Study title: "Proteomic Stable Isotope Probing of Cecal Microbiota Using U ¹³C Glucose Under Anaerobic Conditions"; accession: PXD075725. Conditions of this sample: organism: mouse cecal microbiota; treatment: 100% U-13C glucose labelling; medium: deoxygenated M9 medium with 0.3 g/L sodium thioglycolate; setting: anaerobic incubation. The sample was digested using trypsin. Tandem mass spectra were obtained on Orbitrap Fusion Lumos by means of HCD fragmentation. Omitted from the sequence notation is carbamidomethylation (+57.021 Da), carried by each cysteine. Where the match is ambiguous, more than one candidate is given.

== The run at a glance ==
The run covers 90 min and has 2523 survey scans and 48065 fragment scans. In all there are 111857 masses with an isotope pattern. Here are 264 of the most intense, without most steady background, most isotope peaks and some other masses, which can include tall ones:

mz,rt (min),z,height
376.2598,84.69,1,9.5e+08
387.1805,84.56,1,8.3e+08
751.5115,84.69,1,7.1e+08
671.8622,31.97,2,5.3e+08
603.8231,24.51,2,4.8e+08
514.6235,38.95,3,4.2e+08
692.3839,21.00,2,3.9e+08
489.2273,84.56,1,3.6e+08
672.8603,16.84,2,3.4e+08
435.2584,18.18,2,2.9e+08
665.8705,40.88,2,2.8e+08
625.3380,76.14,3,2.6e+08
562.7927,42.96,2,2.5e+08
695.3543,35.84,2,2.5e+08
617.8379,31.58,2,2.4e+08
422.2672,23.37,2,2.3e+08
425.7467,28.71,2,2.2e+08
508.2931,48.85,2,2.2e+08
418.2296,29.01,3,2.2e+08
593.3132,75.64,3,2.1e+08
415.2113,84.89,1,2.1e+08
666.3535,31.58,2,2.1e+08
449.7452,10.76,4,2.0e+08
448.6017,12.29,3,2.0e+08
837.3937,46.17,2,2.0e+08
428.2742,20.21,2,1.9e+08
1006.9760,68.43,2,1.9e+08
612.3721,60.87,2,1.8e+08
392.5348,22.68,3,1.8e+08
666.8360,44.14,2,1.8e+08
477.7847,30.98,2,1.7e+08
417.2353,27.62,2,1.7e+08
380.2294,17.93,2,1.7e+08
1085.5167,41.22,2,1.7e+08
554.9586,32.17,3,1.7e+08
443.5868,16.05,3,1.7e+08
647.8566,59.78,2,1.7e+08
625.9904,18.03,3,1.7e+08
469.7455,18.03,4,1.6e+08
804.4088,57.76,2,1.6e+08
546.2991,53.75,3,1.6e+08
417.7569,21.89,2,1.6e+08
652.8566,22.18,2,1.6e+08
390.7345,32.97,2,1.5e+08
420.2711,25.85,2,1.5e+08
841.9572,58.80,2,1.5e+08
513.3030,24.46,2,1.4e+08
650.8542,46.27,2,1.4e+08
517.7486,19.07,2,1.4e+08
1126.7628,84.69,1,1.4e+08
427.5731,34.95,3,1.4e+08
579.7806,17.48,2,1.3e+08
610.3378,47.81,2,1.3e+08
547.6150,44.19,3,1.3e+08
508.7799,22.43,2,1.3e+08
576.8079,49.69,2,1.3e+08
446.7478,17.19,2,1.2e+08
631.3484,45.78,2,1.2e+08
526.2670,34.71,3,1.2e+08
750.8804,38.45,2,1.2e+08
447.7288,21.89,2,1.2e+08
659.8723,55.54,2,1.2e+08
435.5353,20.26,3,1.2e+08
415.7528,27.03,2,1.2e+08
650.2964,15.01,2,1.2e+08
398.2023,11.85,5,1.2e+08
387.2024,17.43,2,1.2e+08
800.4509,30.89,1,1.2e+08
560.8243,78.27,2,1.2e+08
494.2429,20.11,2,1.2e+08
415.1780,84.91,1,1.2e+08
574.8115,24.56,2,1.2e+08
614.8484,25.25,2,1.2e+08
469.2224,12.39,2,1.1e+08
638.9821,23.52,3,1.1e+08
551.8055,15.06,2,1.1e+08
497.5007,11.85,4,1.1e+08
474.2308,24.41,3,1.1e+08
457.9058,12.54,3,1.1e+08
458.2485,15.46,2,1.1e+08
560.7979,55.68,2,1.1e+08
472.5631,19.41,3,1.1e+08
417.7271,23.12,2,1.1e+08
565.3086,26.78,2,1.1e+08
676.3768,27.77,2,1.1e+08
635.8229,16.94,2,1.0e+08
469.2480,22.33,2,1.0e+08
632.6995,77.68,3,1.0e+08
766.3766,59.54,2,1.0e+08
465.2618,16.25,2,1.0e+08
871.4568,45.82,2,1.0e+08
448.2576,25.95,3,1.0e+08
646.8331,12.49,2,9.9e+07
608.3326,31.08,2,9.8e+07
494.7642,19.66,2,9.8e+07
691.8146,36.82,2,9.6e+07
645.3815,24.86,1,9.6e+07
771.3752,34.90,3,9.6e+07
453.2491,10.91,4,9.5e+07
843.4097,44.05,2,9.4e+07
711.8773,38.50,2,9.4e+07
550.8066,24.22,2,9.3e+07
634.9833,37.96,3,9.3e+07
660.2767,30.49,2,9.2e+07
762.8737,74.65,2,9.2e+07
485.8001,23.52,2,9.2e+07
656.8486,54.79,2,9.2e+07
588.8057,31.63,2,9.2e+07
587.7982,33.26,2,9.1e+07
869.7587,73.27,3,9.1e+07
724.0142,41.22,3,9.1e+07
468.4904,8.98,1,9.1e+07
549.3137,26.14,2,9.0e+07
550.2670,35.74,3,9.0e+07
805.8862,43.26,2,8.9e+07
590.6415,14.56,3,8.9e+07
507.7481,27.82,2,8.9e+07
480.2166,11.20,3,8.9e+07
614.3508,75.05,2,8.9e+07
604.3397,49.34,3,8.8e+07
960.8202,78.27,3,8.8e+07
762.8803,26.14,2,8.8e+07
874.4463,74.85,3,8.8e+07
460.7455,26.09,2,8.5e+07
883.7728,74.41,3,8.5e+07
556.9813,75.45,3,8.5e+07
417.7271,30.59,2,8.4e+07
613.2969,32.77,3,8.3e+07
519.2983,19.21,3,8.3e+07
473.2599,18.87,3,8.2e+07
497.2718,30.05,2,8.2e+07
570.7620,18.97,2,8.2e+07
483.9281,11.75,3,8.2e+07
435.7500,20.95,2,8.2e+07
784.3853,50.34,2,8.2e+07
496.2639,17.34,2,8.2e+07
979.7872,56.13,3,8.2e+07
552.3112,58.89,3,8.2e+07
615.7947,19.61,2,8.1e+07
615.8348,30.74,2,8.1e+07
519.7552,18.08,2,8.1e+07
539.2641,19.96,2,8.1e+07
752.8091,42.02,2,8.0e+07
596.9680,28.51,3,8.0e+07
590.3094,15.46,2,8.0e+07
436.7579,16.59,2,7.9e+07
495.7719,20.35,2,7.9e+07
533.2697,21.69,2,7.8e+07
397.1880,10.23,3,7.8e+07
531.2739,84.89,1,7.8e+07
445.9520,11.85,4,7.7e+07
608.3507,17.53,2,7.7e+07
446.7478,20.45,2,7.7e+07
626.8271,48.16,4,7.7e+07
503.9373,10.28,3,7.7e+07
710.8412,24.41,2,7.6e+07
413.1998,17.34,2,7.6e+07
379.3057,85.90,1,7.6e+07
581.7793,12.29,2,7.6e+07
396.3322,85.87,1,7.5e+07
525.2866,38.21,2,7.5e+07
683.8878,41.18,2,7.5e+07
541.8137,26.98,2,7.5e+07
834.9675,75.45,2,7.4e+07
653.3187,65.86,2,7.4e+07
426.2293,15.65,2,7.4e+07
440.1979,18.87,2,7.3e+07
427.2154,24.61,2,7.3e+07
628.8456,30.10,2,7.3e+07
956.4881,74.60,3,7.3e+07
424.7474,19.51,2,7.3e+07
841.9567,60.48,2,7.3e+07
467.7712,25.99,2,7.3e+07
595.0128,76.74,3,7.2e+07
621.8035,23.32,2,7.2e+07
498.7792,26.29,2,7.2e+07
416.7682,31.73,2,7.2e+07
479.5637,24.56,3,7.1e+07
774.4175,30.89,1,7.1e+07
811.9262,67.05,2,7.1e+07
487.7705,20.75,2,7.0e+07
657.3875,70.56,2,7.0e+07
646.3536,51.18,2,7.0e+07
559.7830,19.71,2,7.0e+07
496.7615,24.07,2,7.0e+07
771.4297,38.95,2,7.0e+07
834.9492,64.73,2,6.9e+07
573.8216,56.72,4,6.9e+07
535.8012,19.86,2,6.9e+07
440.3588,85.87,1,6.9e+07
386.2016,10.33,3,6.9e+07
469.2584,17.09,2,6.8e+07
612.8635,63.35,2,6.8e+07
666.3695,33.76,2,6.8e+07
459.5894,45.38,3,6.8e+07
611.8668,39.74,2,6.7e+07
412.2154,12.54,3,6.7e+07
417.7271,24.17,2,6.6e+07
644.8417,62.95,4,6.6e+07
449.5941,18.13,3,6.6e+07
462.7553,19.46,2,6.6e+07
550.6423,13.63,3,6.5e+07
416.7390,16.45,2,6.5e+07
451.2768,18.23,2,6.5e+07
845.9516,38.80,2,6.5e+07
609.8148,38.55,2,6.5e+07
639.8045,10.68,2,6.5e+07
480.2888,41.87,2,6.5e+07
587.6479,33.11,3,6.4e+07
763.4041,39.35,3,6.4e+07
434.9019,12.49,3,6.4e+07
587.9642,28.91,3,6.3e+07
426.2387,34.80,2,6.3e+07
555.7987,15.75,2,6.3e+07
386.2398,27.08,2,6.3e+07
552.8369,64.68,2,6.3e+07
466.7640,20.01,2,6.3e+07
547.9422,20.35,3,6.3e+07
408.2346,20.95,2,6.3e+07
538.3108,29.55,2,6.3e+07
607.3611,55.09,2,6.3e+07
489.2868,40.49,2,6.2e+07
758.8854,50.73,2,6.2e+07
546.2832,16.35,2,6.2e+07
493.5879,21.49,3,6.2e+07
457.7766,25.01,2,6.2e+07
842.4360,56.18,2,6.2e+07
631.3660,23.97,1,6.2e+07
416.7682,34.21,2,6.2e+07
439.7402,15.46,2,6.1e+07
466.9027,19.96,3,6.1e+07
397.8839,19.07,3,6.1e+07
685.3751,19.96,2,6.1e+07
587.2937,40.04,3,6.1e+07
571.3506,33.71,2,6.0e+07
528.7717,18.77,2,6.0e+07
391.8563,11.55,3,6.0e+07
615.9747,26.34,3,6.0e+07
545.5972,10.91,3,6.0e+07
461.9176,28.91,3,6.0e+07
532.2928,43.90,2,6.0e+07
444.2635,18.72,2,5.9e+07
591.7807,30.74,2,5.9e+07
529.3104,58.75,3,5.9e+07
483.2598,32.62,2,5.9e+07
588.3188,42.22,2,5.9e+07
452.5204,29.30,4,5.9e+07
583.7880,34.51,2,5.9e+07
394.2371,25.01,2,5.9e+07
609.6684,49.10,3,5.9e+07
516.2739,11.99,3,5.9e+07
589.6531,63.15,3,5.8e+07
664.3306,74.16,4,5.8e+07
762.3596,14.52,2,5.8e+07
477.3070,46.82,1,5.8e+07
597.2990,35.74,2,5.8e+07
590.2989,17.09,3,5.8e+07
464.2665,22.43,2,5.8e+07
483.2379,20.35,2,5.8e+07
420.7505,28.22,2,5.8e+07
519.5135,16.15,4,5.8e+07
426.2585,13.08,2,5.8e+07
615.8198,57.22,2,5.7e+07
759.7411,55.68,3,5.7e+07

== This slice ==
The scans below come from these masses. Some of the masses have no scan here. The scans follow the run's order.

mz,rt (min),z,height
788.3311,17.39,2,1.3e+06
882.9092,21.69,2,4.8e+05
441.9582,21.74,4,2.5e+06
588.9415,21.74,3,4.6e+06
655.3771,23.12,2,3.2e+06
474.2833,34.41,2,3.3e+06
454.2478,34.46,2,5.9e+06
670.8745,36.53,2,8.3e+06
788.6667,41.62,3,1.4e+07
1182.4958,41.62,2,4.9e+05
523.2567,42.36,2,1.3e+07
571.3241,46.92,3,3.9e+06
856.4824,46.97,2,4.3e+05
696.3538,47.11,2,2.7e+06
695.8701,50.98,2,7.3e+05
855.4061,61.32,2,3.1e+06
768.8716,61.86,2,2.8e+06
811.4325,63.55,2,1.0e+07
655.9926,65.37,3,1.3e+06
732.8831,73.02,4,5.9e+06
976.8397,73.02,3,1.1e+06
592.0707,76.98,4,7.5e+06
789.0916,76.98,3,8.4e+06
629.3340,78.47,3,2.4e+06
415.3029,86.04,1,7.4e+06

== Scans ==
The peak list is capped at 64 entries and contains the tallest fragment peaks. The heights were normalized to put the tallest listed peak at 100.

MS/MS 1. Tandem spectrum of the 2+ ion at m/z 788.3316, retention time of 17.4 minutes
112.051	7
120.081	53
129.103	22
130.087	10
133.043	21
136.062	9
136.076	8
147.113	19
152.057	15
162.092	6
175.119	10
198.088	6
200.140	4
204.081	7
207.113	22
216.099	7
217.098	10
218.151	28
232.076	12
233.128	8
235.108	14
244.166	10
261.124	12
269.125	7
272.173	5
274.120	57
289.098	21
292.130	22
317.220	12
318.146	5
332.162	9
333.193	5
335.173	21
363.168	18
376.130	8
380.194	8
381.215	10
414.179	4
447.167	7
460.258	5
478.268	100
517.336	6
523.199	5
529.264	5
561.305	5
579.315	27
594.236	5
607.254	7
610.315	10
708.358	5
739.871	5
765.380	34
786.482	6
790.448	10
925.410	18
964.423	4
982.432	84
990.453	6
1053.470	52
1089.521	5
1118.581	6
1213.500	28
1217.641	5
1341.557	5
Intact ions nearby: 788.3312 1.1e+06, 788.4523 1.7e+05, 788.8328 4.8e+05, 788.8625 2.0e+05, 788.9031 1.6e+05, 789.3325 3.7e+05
Interpreted peaks: immonium F 120.081 | y1-H2O 129.103 | y1-NH3 130.087 | immonium C(cam) 133.043 | immonium Y 136.076 | y1 147.113 | internal SGA-H2O 198.088 | y2-H2O 200.140 | internal AC-CO 204.081 | a2 207.113 | internal SGA 216.099 | b2-H2O 217.098 | y2 218.151 | internal AC 232.076 | internal PY-CO 233.128 | b2 235.108 | internal PY 261.124 | b3-H2O 274.120 | internal GAC 289.098 | b3 292.130 | internal PYA 332.162 | a4 335.173 | b4 363.168 | internal SGAC 376.130 | y3 381.215 | y4-H2O 460.258 | y4 478.268 | b5 523.199 | y5-H2O 561.305 | y5 579.315 | b6 594.236 | y11^2 607.254 | y6 708.358 | y7 765.380 | y8 925.410 | y9-H2O 964.423 | y9 982.432 | y10 1053.470 | y11 1213.500 | y13 1341.557
Possible peptides:
- FSGACAGCGETPYAK	0.99

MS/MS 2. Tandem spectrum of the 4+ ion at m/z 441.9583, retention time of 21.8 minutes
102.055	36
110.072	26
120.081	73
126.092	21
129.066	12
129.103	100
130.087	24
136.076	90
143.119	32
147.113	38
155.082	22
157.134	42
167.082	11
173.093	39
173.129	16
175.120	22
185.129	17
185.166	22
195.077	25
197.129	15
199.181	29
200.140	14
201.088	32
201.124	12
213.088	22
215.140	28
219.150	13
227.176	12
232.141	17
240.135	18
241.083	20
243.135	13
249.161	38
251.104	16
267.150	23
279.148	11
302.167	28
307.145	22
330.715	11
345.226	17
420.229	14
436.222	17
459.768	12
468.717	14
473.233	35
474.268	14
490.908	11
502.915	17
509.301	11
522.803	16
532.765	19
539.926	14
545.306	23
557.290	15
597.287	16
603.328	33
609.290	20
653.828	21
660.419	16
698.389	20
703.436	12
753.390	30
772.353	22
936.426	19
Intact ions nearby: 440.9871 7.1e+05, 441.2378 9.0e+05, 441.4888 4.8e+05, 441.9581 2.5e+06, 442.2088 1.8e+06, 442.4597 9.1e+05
Interpreted peaks: a1 102.055 | immonium H 110.072 | y1-H2O 129.103 | y1-NH3 130.087 | immonium Y 136.076 | y1 147.113 | b2-H2O 241.083 | y4^2 279.148 | y2 307.145 | y3 420.229 | y10^3 436.222 | y7^2 468.717 | y12^3 502.915 | y8^2 532.765 | y4 557.290 | y9^2 597.287 | y10^2 653.828 | y7 936.426
Possible peptides:
- EEAELEKSYEHLCK	0.99

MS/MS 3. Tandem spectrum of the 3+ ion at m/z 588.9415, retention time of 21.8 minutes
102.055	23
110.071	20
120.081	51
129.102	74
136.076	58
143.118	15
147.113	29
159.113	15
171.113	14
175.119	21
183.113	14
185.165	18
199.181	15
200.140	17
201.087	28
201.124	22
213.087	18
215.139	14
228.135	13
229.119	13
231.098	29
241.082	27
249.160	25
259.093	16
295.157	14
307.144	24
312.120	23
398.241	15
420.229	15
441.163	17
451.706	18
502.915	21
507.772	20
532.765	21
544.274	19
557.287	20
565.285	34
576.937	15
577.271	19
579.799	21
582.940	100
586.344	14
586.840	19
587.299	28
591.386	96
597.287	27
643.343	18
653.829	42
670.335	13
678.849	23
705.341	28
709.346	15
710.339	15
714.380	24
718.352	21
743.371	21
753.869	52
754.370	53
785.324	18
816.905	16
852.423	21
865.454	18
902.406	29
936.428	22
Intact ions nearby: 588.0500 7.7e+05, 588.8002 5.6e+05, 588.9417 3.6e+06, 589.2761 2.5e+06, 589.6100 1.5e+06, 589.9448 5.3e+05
Same neutral mass as scan 2, in a different charge state and at about the same time. The peaks in common include scan 2's y2, y3, y4, y7, y8^2, y9^2, y10^2 and y12^3.
Interpreted peaks: a1 102.055 | immonium H 110.071 | y1-H2O 129.102 | immonium Y 136.076 | y1 147.113 | a2 231.098 | b2-H2O 241.082 | b2 259.093 | y2 307.144 | b3-H2O 312.120 | y3 420.229 | b4-H2O 441.163 | y12^3 502.915 | y8^2 532.765 | y4 557.287 | precursor-H2O^3 582.940 | y9^2 597.287 | y10^2 653.829 | y11-H2O^2 709.346 | y11^2 718.352 | y12^2 753.869 | y12^2 isotope 754.370 | y7 936.428
Possible peptides:
- EEAELEKSYEHLCK	0.99

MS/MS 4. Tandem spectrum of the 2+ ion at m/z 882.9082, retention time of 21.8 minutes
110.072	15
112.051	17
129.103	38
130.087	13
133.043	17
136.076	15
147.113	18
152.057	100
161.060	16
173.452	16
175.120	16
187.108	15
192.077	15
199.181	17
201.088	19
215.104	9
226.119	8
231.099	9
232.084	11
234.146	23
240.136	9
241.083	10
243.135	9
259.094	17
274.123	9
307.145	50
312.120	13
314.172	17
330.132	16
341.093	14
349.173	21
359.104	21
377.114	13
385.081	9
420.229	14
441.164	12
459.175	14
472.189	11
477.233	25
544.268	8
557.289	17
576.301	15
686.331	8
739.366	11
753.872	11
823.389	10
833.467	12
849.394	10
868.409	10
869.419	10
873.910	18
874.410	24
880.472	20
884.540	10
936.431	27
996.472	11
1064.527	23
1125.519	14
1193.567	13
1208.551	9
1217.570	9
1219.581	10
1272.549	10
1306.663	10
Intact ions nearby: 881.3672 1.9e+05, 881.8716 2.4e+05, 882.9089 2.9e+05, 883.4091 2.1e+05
Same neutral mass as scan 3, in a different charge state and at about the same time. Shared peaks include scan 3's b2, y1, y2, y3, y4, y7 and y12^2.
Interpreted peaks: immonium H 110.072 | y1-H2O 129.103 | y1-NH3 130.087 | immonium C(cam) 133.043 | immonium Y 136.076 | y1 147.113 | a2 231.099 | b2-H2O 241.083 | b2 259.094 | y2 307.145 | b3-H2O 312.120 | internal AEL 314.172 | b3 330.132 | y3 420.229 | b4-H2O 441.164 | b4 459.175 | y4 557.289 | y5 686.331 | y12^2 753.872 | y6 849.394 | precursor-H2O^2 873.910 | precursor-NH3^2 874.410 | y7 936.431 | y8 1064.527 | y9 1193.567 | b10 1208.551 | y10 1306.663
Possible peptides:
- EEAELEKSYEHLCK	0.99
Likely co-fragmented peptide: ESCLM(+15.99)EQEYVQDSK, charge 2, m/z 881.37; its peaks: y2 234.146 | y3 349.173 | b3 377.114 | y4 477.233 | y5 576.301 | y6 739.366 | y7 868.409 | y8 996.472 | y10 1272.549

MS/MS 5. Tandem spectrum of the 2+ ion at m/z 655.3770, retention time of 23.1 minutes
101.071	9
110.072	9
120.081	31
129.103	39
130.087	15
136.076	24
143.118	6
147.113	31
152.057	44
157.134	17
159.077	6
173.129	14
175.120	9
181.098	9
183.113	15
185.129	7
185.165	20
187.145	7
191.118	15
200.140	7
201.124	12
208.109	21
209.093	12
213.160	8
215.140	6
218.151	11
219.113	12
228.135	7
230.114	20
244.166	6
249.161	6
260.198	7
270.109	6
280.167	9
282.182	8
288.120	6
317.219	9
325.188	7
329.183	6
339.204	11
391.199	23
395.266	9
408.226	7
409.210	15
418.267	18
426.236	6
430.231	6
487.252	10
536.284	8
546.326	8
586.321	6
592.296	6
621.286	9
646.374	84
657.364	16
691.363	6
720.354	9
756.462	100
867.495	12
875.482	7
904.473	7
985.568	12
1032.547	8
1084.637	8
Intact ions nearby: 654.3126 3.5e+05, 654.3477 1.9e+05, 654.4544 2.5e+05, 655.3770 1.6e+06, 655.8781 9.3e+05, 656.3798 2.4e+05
Interpreted peaks: a1 101.071 | y1-H2O 129.103 | y1-NH3 130.087 | y1 147.113 | internal TG 159.077 | internal VT-CO 173.129 | internal VT-H2O 183.113 | internal VT 201.124 | b2-H2O 208.109 | b2-NH3 209.093 | internal TQ 230.114 | y2 260.198 | y3 317.219 | b3 325.188 | internal VTQ 329.183 | internal QPL 339.204 | b4-H2O 408.226 | b4-NH3 409.210 | y4 418.267 | b4 426.236 | b5-H2O 536.284 | y5 546.326 | precursor-H2O^2 646.374 | y7 756.462 | y8-NH3 867.495 | y9 985.568 | b10-H2O 1032.547 | y10 1084.637
Possible peptides:
- QPVTQPLQTGIK	0.99

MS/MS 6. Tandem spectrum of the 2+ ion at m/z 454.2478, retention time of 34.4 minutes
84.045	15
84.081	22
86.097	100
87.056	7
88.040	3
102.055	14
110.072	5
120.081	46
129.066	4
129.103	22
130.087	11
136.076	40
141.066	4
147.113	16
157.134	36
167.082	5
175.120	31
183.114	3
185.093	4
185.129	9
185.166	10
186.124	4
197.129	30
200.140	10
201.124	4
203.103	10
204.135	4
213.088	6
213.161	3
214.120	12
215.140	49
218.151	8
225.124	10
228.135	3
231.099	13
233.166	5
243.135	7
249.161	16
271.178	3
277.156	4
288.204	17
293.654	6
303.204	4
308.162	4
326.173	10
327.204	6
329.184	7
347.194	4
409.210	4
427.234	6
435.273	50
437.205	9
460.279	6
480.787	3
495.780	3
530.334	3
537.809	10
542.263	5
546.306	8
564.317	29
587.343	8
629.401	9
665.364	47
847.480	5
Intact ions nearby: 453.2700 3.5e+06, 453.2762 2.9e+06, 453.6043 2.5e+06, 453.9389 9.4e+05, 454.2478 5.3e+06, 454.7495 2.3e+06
Interpreted peaks: immonium E-H2O 84.045 | immonium L/I 86.097 | a1 102.055 | immonium F 120.081 | y1 175.120 | internal TE-CO 203.103 | internal TE-H2O 213.088 | a2 215.140 | b2-H2O 225.124 | internal TE 231.099 | b2 243.135 | y2-NH3 271.178 | y2 288.204 | b3-H2O 326.173 | y3 435.273 | y4-H2O 546.306 | y4 564.317 | y5 665.364
Possible peptides:
- ELTEFIR	0.50
- ELTEFLR	0.50
These differ only by I and L, which have the same mass.

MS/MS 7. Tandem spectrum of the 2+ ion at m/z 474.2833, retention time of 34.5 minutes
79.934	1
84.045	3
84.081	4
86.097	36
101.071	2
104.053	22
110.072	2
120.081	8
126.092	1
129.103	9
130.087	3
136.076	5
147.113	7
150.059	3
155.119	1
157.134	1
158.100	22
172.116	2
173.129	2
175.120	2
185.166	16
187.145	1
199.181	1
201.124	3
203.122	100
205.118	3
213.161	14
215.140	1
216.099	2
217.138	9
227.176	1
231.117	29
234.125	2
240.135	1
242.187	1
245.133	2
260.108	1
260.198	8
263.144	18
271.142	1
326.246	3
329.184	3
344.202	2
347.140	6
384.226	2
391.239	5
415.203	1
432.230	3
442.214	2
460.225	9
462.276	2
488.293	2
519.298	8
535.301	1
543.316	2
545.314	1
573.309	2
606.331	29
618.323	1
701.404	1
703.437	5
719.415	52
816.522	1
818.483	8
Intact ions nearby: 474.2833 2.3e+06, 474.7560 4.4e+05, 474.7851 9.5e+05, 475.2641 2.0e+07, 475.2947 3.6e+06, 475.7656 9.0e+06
Interpreted peaks: immonium Q-NH3 84.045 | immonium K-NH3 84.081 | immonium L/I 86.097 | immonium Q 101.071 | immonium M 104.053 | y1-H2O 129.103 | y1-NH3 130.087 | y1 147.113 | a2 217.138 | y2-H2O 242.187 | b2 245.133 | y2 260.198 | y6 703.437 | y7 816.522
Possible peptides:
- MLTLQTIK	0.50
Likely co-fragmented peptide: MVISGAMLK, charge 2, m/z 475.26; its peaks: b2 231.117 | b3 344.202 | y3 391.239 | y4 462.276 | y5 519.298 | y6 606.331 | y7 719.415 | y8 818.483

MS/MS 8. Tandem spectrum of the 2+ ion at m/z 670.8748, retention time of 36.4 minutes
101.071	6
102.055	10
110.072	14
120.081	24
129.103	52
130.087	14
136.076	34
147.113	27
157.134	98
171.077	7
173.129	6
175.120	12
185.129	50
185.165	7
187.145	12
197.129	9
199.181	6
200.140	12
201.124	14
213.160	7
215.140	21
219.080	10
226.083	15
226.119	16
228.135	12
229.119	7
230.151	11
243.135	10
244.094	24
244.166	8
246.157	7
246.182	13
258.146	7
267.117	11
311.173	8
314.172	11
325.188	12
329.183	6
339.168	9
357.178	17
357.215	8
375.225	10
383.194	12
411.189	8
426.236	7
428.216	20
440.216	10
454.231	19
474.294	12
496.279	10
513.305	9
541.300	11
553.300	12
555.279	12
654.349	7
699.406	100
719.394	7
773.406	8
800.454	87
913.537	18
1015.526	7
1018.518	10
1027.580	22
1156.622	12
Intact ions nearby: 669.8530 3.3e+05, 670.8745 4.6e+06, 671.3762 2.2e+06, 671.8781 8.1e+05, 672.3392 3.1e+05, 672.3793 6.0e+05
Interpreted peaks: immonium Q 101.071 | immonium E 102.055 | y1-H2O 129.103 | y1-NH3 130.087 | y1 147.113 | a2 157.134 | b2 185.129 | internal IT-CO 187.145 | internal IT-H2O 197.129 | internal NI-CO 200.140 | internal VE-CO 201.124 | internal IT 215.140 | internal EN-H2O 226.083 | internal PQ 226.119 | internal NI 228.135 | internal VE 229.119 | internal LE 243.135 | internal EN 244.094 | y2 246.182 | internal NIT-H2O 311.173 | b3 314.172 | internal PQV 325.188 | internal NIT 329.183 | internal LEN-H2O 339.168 | internal LEN 357.178 | y3-H2O 357.215 | y3 375.225 | b4-NH3 411.189 | internal NITP 426.236 | b4 428.216 | internal PQVE 454.231 | y4 474.294 | a5 513.305 | b5 541.300 | internal PQVEV 553.300 | y6 699.406 | y7 800.454 | y8 913.537 | y9 1027.580 | y10 1156.622
Possible peptides:
- ALENITPQVEVK	0.99

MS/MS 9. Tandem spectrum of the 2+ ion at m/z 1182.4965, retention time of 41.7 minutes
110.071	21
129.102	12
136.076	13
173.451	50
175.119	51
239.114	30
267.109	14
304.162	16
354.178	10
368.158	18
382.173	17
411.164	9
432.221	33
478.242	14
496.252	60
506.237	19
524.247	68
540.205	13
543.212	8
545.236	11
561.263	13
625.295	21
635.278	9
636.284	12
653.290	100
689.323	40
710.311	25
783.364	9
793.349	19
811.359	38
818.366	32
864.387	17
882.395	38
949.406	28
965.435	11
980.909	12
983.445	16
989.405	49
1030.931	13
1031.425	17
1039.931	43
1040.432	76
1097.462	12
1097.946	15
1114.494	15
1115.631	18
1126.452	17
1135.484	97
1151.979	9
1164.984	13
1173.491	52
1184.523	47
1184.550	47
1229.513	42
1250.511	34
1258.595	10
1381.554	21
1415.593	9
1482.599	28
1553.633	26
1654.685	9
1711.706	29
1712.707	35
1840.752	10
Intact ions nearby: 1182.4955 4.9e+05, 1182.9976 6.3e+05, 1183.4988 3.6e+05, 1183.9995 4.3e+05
Interpreted peaks: immonium H 110.071 | y1 175.119 | internal TH 239.114 | internal HE 267.109 | y2 304.162 | internal THE 368.158 | internal GDTH 411.164 | y3 432.221 | a5 496.252 | b5-H2O 506.237 | b5 524.247 | y4 561.263 | a6 625.295 | b6-H2O 635.278 | b6 653.290 | y5 689.323 | b7 710.311 | a8 783.364 | b8-H2O 793.349 | b8 811.359 | y6 818.366 | b9-H2O 864.387 | b9 882.395 | y7 949.406 | b10-H2O 965.435 | b10 983.445 | y16^2 989.405 | y17-NH3^2 1031.425 | y17^2 1039.931 | y17^2 isotope 1040.432 | b11 1114.494 | y8 1135.484 | precursor-H2O^2 1173.491 | b12 1229.513 | y9 1250.511 | y10 1381.554 | b13 1415.593 | y11 1482.599 | y12 1553.633 | y13 1654.685 | y14 1711.706 | y14 isotope 1712.707 | y15 1840.752
Possible peptides:
- IGDTHEGTATMDWMEQEQER	0.99

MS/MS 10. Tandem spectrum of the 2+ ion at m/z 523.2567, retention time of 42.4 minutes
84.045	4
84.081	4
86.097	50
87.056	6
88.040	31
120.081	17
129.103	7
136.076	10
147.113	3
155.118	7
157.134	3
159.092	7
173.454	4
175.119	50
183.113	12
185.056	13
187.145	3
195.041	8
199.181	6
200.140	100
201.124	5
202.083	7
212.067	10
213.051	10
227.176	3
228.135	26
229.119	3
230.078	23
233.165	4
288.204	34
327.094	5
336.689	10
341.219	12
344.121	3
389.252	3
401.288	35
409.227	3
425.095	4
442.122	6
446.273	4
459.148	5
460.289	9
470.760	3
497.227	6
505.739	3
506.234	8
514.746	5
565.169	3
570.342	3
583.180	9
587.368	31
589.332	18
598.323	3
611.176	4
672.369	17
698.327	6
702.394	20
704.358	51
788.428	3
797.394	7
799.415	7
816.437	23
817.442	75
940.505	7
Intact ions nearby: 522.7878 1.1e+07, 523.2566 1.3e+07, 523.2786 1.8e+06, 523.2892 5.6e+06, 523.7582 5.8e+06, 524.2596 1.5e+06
Interpreted peaks: immonium L/I 86.097 | immonium N 87.056 | a1 88.040 | immonium W 159.092 | y1 175.119 | internal LI-CO 199.181 | a2 202.083 | b2-H2O 212.067 | b2-NH3 213.051 | internal LI 227.176 | b2 230.078 | y2 288.204 | b3-NH3 327.094 | b3 344.121 | y3 401.288 | b4-NH3 442.122 | b4 459.148 | precursor-NH3^2 514.746 | y4-NH3 570.342 | y4 587.368 | y5 702.394 | y6-NH3 799.415 | y6 816.437
Possible peptides:
- DNNDWLIR	0.95
Likely co-fragmented peptide: NLLDEATLR, charge 2, m/z 522.79; its peaks: b2 228.135 | b3 341.219 | y3 389.252 | y4 460.289 | y5 589.332 | y6 704.358 | y7 817.442

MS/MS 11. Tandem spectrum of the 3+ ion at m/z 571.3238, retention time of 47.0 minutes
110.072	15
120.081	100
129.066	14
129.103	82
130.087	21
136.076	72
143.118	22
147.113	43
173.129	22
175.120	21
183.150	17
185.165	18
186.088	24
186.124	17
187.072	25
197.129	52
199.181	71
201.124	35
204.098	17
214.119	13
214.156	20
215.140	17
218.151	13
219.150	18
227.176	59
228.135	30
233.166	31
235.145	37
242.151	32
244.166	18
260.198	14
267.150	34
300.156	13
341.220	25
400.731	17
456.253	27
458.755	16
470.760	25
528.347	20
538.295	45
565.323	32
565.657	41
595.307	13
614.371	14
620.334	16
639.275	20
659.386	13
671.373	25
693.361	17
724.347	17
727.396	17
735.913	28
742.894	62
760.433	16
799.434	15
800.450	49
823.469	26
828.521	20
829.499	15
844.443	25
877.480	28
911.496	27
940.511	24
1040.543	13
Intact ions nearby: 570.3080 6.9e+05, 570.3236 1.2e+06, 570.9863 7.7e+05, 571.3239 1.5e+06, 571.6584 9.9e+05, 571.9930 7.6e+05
Interpreted peaks: y1-H2O 129.103 | y1-NH3 130.087 | y1 147.113 | a2 214.156 | b2 242.151 | y2 260.198 | y9^2 528.347 | precursor-H2O^3 565.323 | precursor-H2O^3 isotope 565.657 | y11^2 614.371 | b6-H2O 639.275 | y13-NH3^2 727.396 | y13^2 735.913 | y7 828.521
Possible peptides:
- QINEGDVKEINVLIK	0.90

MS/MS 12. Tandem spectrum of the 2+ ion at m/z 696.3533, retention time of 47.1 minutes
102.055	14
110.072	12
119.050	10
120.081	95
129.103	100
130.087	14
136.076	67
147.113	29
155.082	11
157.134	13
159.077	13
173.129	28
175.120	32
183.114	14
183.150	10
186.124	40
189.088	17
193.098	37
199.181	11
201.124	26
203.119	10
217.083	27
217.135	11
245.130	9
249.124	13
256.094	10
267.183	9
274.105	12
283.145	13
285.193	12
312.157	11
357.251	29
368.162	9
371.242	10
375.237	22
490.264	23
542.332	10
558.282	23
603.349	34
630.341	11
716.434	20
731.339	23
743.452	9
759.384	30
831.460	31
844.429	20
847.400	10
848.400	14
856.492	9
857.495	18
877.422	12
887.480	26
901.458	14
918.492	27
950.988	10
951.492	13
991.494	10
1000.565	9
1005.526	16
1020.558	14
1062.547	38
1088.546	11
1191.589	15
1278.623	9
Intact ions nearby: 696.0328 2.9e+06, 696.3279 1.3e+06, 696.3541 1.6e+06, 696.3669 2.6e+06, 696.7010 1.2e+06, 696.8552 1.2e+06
Interpreted peaks: immonium E 102.055 | a2 173.129 | y1 175.120 | b2-H2O 183.114 | b2 201.124 | internal SEG-H2O 256.094 | internal SEG 274.105 | b3-H2O 312.157 | y3 375.237 | y4 490.264 | y5 603.349 | y6 716.434 | y7 831.460 | y8-NH3 901.458 | y8 918.492 | y9 1005.526 | y10 1062.547 | y11 1191.589 | y12 1278.623
Possible peptides:
- LSEGSSDIIDSLR	0.99
Likely co-fragmented peptide: GKVDETEVDLLKEQMPVR, charge 3, m/z 696.03; its peaks: b2 186.124 | b3 285.193 | y3 371.242 | y5 630.341 | y6 759.384 | y7 887.480 | y8 1000.565

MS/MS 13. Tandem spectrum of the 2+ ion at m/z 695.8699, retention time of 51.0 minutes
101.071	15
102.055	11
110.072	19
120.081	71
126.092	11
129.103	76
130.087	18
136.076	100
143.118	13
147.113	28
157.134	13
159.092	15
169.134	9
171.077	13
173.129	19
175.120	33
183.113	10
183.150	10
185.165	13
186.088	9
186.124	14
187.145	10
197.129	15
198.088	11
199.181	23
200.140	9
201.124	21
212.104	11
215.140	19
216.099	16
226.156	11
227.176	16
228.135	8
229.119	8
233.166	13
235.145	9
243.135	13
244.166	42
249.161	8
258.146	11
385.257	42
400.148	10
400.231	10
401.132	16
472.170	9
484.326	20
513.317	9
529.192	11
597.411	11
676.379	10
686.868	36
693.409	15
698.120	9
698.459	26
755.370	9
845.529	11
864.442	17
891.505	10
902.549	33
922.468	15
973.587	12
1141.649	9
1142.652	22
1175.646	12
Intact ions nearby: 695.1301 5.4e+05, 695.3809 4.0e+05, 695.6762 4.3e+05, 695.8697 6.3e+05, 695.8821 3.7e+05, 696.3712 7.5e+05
Interpreted peaks: a1 101.071 | immonium F 120.081 | y1 175.120 | b2-H2O 198.088 | b2 216.099 | y3 385.257 | b4-H2O 400.148 | b4-NH3 401.132 | b5-NH3 472.170 | y4 484.326 | b6-NH3 529.192 | y5 597.411 | precursor-H2O^2 686.868 | y6 698.459 | y7 845.529 | y8 902.549 | y9 973.587 | y11 1175.646
Possible peptides:
- QSSDAGFTIVPLR	0.99

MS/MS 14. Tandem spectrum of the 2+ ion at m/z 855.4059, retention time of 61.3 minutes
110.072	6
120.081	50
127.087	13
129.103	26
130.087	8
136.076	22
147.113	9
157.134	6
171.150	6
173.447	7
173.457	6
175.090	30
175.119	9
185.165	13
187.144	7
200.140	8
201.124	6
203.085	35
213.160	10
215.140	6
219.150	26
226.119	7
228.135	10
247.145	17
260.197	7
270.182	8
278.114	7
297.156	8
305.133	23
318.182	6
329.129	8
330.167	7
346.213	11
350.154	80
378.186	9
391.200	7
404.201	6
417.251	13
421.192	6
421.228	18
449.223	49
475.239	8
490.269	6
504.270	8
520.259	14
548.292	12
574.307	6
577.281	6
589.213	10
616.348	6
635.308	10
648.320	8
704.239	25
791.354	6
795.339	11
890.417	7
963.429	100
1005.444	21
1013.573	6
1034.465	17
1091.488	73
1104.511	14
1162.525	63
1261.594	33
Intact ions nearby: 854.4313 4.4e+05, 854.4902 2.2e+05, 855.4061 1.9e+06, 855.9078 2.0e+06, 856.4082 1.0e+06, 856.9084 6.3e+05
Interpreted peaks: immonium F 120.081 | y1-H2O 129.103 | y1-NH3 130.087 | y1 147.113 | a2 175.090 | b2 203.085 | internal FV-CO 219.150 | internal GAP 226.119 | internal VAG 228.135 | internal FV 247.145 | y2 260.197 | internal VVA 270.182 | internal AGAP 297.156 | internal PAC 329.129 | internal FVV 346.213 | b3 350.154 | internal MFV 378.186 | internal FVVA 417.251 | a4 421.228 | b4 449.223 | y4 504.270 | b5 548.292 | internal PACME 589.213 | y5 635.308 | internal PACMED 704.239 | y6 795.339 | y8 963.429 | y9 1034.465 | y10 1091.488 | y11 1162.525 | y12 1261.594
Possible peptides:
- AMFVVAGAPACMEDLK	0.99

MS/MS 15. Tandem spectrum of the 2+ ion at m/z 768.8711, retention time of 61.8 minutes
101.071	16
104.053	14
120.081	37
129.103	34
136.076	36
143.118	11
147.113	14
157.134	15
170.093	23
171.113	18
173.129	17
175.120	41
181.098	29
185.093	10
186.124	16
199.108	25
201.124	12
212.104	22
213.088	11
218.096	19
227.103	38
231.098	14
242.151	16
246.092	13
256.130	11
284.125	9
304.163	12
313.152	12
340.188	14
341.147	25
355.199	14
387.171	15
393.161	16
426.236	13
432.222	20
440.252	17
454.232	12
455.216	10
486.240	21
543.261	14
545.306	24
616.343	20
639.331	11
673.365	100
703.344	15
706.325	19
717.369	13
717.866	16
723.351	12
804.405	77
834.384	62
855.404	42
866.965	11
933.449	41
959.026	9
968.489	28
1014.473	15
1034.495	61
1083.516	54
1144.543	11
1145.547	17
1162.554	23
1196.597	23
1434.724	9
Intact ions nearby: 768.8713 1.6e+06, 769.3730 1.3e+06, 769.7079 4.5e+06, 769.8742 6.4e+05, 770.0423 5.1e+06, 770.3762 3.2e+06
Interpreted peaks: immonium M 104.053 | immonium Y 136.076 | y1 175.120 | b3 212.104 | internal GPE 284.125 | a4 313.152 | internal PEL 340.188 | b4 341.147 | a5 426.236 | b5 454.232 | internal PELD 455.216 | y5 639.331 | y12-NH3^2 703.344 | y7 855.404 | y8 968.489 | y9 1083.516 | y10 1196.597
Possible peptides:
- GGPELDLSEMYAVR	0.99
Likely co-fragmented peptide: MPSAVGYQPTLQTEMGALQER, charge 3, m/z 769.71; its peaks: y2 304.163 | b4 387.171 | y3 432.222 | b5 486.240 | b6 543.261 | y4 545.306 | y5 616.343 | y6 673.365 | b7 706.325 | y7 804.405 | b8 834.384 | y8 933.449 | y9 1034.495 | y10 1162.554

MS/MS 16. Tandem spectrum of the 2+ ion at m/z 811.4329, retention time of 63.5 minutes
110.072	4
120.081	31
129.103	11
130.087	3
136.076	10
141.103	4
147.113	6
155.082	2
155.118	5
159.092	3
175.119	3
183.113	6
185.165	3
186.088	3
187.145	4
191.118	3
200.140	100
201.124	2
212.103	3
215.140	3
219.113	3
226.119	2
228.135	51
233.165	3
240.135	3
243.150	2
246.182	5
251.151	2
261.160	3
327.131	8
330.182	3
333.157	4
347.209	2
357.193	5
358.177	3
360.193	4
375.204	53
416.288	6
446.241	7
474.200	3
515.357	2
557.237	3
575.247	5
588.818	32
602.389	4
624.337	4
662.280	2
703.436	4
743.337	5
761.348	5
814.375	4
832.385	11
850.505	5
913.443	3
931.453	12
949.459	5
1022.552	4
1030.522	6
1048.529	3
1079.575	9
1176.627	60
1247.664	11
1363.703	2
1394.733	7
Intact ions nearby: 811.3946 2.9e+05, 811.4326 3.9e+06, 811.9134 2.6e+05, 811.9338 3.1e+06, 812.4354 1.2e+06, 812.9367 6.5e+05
Interpreted peaks: immonium F 120.081 | y1-H2O 129.103 | y1-NH3 130.087 | y1 147.113 | internal PG 155.082 | internal FA-CO 191.118 | a2 200.140 | internal PGG 212.103 | internal FA 219.113 | internal APG 226.119 | b2 228.135 | internal IF-CO 233.165 | y2 246.182 | internal IF 261.160 | internal PGGD 327.131 | a3 347.209 | b3-H2O 357.193 | b3-NH3 358.177 | b3 375.204 | y4 416.288 | b4 446.241 | internal PGGDF 474.200 | y5 515.357 | internal PGGDFT 575.247 | y12^2 588.818 | y6 602.389 | y13^2 624.337 | y7 703.436 | y8 850.505 | y10 1022.552 | y11 1079.575 | y12 1176.627 | y13 1247.664 | y14 1394.733
Possible peptides:
- NIFAPGGDFTSVAVVK	0.99

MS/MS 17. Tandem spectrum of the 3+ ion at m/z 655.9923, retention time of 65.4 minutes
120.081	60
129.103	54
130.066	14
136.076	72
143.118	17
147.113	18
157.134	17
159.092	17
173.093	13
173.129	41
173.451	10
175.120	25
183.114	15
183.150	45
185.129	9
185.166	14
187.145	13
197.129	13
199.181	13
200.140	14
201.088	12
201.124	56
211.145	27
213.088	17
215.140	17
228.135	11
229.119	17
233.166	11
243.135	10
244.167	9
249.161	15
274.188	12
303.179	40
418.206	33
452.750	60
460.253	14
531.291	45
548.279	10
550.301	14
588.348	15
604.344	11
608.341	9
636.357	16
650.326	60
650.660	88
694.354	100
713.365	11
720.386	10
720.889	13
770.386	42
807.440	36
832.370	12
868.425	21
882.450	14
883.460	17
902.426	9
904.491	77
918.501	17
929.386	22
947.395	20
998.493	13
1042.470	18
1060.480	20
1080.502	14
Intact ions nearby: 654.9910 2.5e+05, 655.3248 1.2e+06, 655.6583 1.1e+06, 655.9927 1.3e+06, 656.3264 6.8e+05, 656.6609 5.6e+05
Interpreted peaks: immonium Y 136.076 | immonium W 159.092 | y1 175.120 | internal LP-CO 183.150 | a2 201.124 | internal LP 211.145 | internal EL-CO 215.140 | b2 229.119 | internal EL 243.135 | y3 303.179 | y4 418.206 | y8^2 452.750 | y5 531.291 | y6 694.354 | y7 807.440 | y14^2 868.425 | y8 904.491 | b7-H2O 929.386 | b7 947.395 | b8-H2O 1042.470 | b8 1060.480
Possible peptides:
- EVCDKWELPLYIDGAR at M+2	0.99

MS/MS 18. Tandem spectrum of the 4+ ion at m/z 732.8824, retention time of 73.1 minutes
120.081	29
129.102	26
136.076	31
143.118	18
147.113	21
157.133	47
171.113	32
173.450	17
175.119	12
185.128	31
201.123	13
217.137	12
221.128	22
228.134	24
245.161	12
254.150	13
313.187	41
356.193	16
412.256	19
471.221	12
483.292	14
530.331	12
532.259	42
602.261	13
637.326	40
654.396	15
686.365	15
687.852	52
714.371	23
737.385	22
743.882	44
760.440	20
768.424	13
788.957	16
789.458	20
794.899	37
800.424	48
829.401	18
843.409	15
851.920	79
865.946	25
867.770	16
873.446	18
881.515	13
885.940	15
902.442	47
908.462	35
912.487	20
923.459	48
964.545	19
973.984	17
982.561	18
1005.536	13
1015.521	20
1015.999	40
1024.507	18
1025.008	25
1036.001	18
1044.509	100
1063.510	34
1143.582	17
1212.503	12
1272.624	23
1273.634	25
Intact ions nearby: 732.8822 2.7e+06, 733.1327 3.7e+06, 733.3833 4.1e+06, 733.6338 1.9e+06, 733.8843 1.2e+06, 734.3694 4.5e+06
Interpreted peaks: y1-H2O 129.102 | y1 147.113 | a2 157.133 | y3^2 171.113 | b2 185.128 | internal VT 201.123 | internal QV 228.134 | b3 313.187 | internal QVAG 356.193 | b4 412.256 | b5 483.292 | y9^2 532.259 | y11^2 637.326 | y12^2 687.852 | y6 714.371 | y13^2 737.385 | b8 768.424 | y14^2 794.899 | y7 829.401 | y15-NH3^2 843.409 | y15^2 851.920 | b9 881.515 | y16^2 908.462 | b10-H2O 964.545 | y17^2 973.984 | b10 982.561 | y18-NH3^2 1015.999 | y18^2 1024.507 | y18^2 isotope 1025.008 | y9 1063.510
Possible peptides:
- ALQVAGLDITMINDVTPIPHN(+0.98)GCRPPK	0.98

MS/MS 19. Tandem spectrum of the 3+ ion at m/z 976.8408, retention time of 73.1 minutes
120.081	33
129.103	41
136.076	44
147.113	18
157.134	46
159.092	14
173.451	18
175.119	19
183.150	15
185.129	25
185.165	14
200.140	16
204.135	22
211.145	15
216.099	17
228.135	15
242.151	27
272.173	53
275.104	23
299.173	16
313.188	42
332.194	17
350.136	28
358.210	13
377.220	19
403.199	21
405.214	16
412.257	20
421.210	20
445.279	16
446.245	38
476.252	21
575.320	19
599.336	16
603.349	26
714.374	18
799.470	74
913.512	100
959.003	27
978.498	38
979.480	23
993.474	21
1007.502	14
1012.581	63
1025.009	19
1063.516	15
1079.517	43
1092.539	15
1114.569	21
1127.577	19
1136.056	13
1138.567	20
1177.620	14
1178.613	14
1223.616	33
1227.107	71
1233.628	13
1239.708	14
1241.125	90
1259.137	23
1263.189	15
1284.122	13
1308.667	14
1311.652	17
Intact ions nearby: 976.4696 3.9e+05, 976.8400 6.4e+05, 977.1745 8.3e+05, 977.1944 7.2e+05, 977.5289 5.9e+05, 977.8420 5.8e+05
Same neutral mass as scan 18, in a different charge state and at about the same time. The peaks in common include scan 18's b2, b3, b4, y1, y6 and y9.
Interpreted peaks: y1-H2O 129.103 | y1 147.113 | a2 157.134 | b2 185.129 | b3 313.188 | b4 412.257 | y6 714.374 | y9 1063.516 | b22-H2O^2 1127.577 | y20^2 1138.567 | y22^2 1223.616 | y23^2 1259.137 | y24^2 1308.667
Possible peptides:
- ALQVAGLDITMINDVTPIPHN(+0.98)GCRPPK	0.85

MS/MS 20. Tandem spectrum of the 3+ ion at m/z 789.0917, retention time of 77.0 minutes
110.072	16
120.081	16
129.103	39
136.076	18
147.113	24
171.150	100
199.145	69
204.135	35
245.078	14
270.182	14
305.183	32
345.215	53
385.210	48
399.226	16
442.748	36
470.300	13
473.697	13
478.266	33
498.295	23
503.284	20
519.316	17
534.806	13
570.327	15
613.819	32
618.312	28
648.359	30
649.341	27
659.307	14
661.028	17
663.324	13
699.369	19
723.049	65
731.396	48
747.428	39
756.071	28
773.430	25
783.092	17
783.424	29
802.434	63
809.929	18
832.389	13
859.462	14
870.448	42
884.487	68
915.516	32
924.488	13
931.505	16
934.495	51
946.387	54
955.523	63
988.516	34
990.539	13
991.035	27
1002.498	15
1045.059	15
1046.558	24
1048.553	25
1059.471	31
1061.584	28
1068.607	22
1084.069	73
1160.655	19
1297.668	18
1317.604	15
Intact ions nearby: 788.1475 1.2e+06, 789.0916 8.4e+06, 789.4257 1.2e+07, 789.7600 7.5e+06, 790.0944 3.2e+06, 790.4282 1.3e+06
Interpreted peaks: immonium H 110.072 | y1-H2O 129.103 | y1 147.113 | a2 171.150 | b2 199.145 | y2 204.135 | b3 270.182 | y3 305.183 | b4 385.210 | internal VADI 399.226 | y8^2 442.748 | a5 470.300 | y9^2 478.266 | b5 498.295 | y5 519.316 | y10^2 534.806 | y11^2 570.327 | b11^2 613.819 | y6 648.359 | b12^2 649.341 | y13^2 699.369 | y20^3 723.049 | y7 747.428 | y21^3 756.071 | precursor-H2O^3 783.092 | precursor-NH3^3 783.424 | b15^2 809.929 | b16^2 859.462 | y16^2 870.448 | y8 884.487 | y17^2 934.495 | y9 955.523 | y18^2 991.035 | y19^2 1048.553 | y10 1068.607 | y20^2 1084.069 | b12 1297.668
Possible peptides:
- VVADIKNEVEEAIAHVETLTGK	0.99
Likely co-fragmented peptide: GM(+15.99)SALDQIAVDEAMIALDGTPTK, charge 3, m/z 788.39; its peaks: y3 345.215 | y5 503.284 | y6 618.312 | y7 731.396 | y8 802.434 | b8 832.389 | y9 915.516 | b10 1002.498 | y10 1046.558 | b13 1317.604

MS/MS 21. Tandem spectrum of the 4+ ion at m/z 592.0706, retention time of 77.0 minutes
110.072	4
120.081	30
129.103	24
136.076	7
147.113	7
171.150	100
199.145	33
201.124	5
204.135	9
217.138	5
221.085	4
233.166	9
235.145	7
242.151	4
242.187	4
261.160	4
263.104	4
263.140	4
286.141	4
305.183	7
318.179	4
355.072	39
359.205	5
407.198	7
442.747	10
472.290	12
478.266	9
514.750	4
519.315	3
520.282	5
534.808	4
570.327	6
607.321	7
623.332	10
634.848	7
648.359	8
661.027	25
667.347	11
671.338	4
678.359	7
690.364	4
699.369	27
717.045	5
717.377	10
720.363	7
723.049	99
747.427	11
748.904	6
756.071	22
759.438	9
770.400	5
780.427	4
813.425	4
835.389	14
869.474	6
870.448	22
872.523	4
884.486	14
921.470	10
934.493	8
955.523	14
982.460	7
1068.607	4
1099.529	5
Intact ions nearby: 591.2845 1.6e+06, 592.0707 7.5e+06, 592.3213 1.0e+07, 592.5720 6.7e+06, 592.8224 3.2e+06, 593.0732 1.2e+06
The same neutral mass as scan 20, at another charge and at about the same time. Recurring here: that scan's y10, y10^2, y11^2, y13^2, y16^2, y17^2, y20^3 and y21^3.
Interpreted peaks: immonium H 110.072 | y1-H2O 129.103 | y1 147.113 | a2 171.150 | b2 199.145 | y4-NH3^2 201.124 | y2 204.135 | a3 242.187 | internal VAD 286.141 | y3 305.183 | y8^2 442.747 | y9^2 478.266 | y5 519.315 | y10^2 534.808 | y11^2 570.327 | y17^3 623.332 | y12^2 634.848 | y6 648.359 | y18^3 661.027 | y13-H2O^2 690.364 | y13^2 699.369 | y20^3 723.049 | y7 747.427 | y14^2 748.904 | y21^3 756.071 | y15^2 813.425 | b8 869.474 | y16^2 870.448 | y8 884.486 | y17^2 934.493 | y9 955.523 | y10 1068.607
Possible peptides:
- VVADIKNEVEEAIAHVETLTGK	0.99

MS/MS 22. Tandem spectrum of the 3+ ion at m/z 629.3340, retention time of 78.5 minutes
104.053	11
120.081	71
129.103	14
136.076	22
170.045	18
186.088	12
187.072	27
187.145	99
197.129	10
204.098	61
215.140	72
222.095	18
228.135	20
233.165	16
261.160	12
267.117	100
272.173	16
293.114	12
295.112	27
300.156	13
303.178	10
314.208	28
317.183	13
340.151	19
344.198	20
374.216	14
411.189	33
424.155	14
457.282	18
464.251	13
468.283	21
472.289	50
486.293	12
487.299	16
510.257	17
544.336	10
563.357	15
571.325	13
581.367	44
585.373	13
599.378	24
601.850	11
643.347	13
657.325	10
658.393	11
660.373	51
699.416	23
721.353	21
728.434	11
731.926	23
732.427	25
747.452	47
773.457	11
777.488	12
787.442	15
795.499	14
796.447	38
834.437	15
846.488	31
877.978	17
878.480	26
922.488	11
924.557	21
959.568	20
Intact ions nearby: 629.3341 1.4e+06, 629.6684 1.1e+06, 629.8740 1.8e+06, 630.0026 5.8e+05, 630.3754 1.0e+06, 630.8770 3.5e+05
Interpreted peaks: immonium M 104.053 | immonium F 120.081 | immonium Y 136.076 | y4-NH3^2 228.135 | a2 267.117 | y2 272.173 | b2 295.112 | internal ISL 314.208 | b3 424.155 | y4 472.289 | y9^2 544.336 | y5 585.373 | y10^2 601.850 | y11^2 658.393 | y6 699.416 | y12^2 731.926 | y12^2 isotope 732.427 | y13-H2O^2 787.442 | y13^2 796.447 | y7 846.488 | y14^2 877.978 | y14^2 isotope 878.480 | y8 959.568
Possible peptides:
- MYEFLDKLFNISLPR	0.99

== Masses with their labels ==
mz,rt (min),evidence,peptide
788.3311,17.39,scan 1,FSGACAGCGETPYAK
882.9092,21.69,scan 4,EEAELEKSYEHLCK
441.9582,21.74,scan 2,EEAELEKSYEHLCK
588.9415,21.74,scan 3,EEAELEKSYEHLCK
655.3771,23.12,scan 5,QPVTQPLQTGIK
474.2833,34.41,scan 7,MLTLQTIK (uncertain)
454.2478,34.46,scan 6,ELTEFIR (I or L uncertain)
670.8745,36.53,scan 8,ALENITPQVEVK
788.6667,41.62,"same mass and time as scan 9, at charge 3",IGDTHEGTATMDWMEQEQER
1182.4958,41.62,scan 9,IGDTHEGTATMDWMEQEQER
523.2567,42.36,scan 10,DNNDWLIR
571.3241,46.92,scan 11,QINEGDVKEINVLIK
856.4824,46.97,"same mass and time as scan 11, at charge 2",QINEGDVKEINVLIK
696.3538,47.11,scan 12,LSEGSSDIIDSLR
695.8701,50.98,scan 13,QSSDAGFTIVPLR
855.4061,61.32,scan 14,AMFVVAGAPACMEDLK
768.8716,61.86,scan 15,GGPELDLSEMYAVR
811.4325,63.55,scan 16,NIFAPGGDFTSVAVVK
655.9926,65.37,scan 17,EVCDKWELPLYIDGAR at M+2
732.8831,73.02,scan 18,ALQVAGLDITMINDVTPIPHN(+0.98)GCRPPK
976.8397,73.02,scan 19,ALQVAGLDITMINDVTPIPHN(+0.98)GCRPPK
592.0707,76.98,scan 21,VVADIKNEVEEAIAHVETLTGK
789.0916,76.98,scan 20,VVADIKNEVEEAIAHVETLTGK
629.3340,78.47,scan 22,MYEFLDKLFNISLPR
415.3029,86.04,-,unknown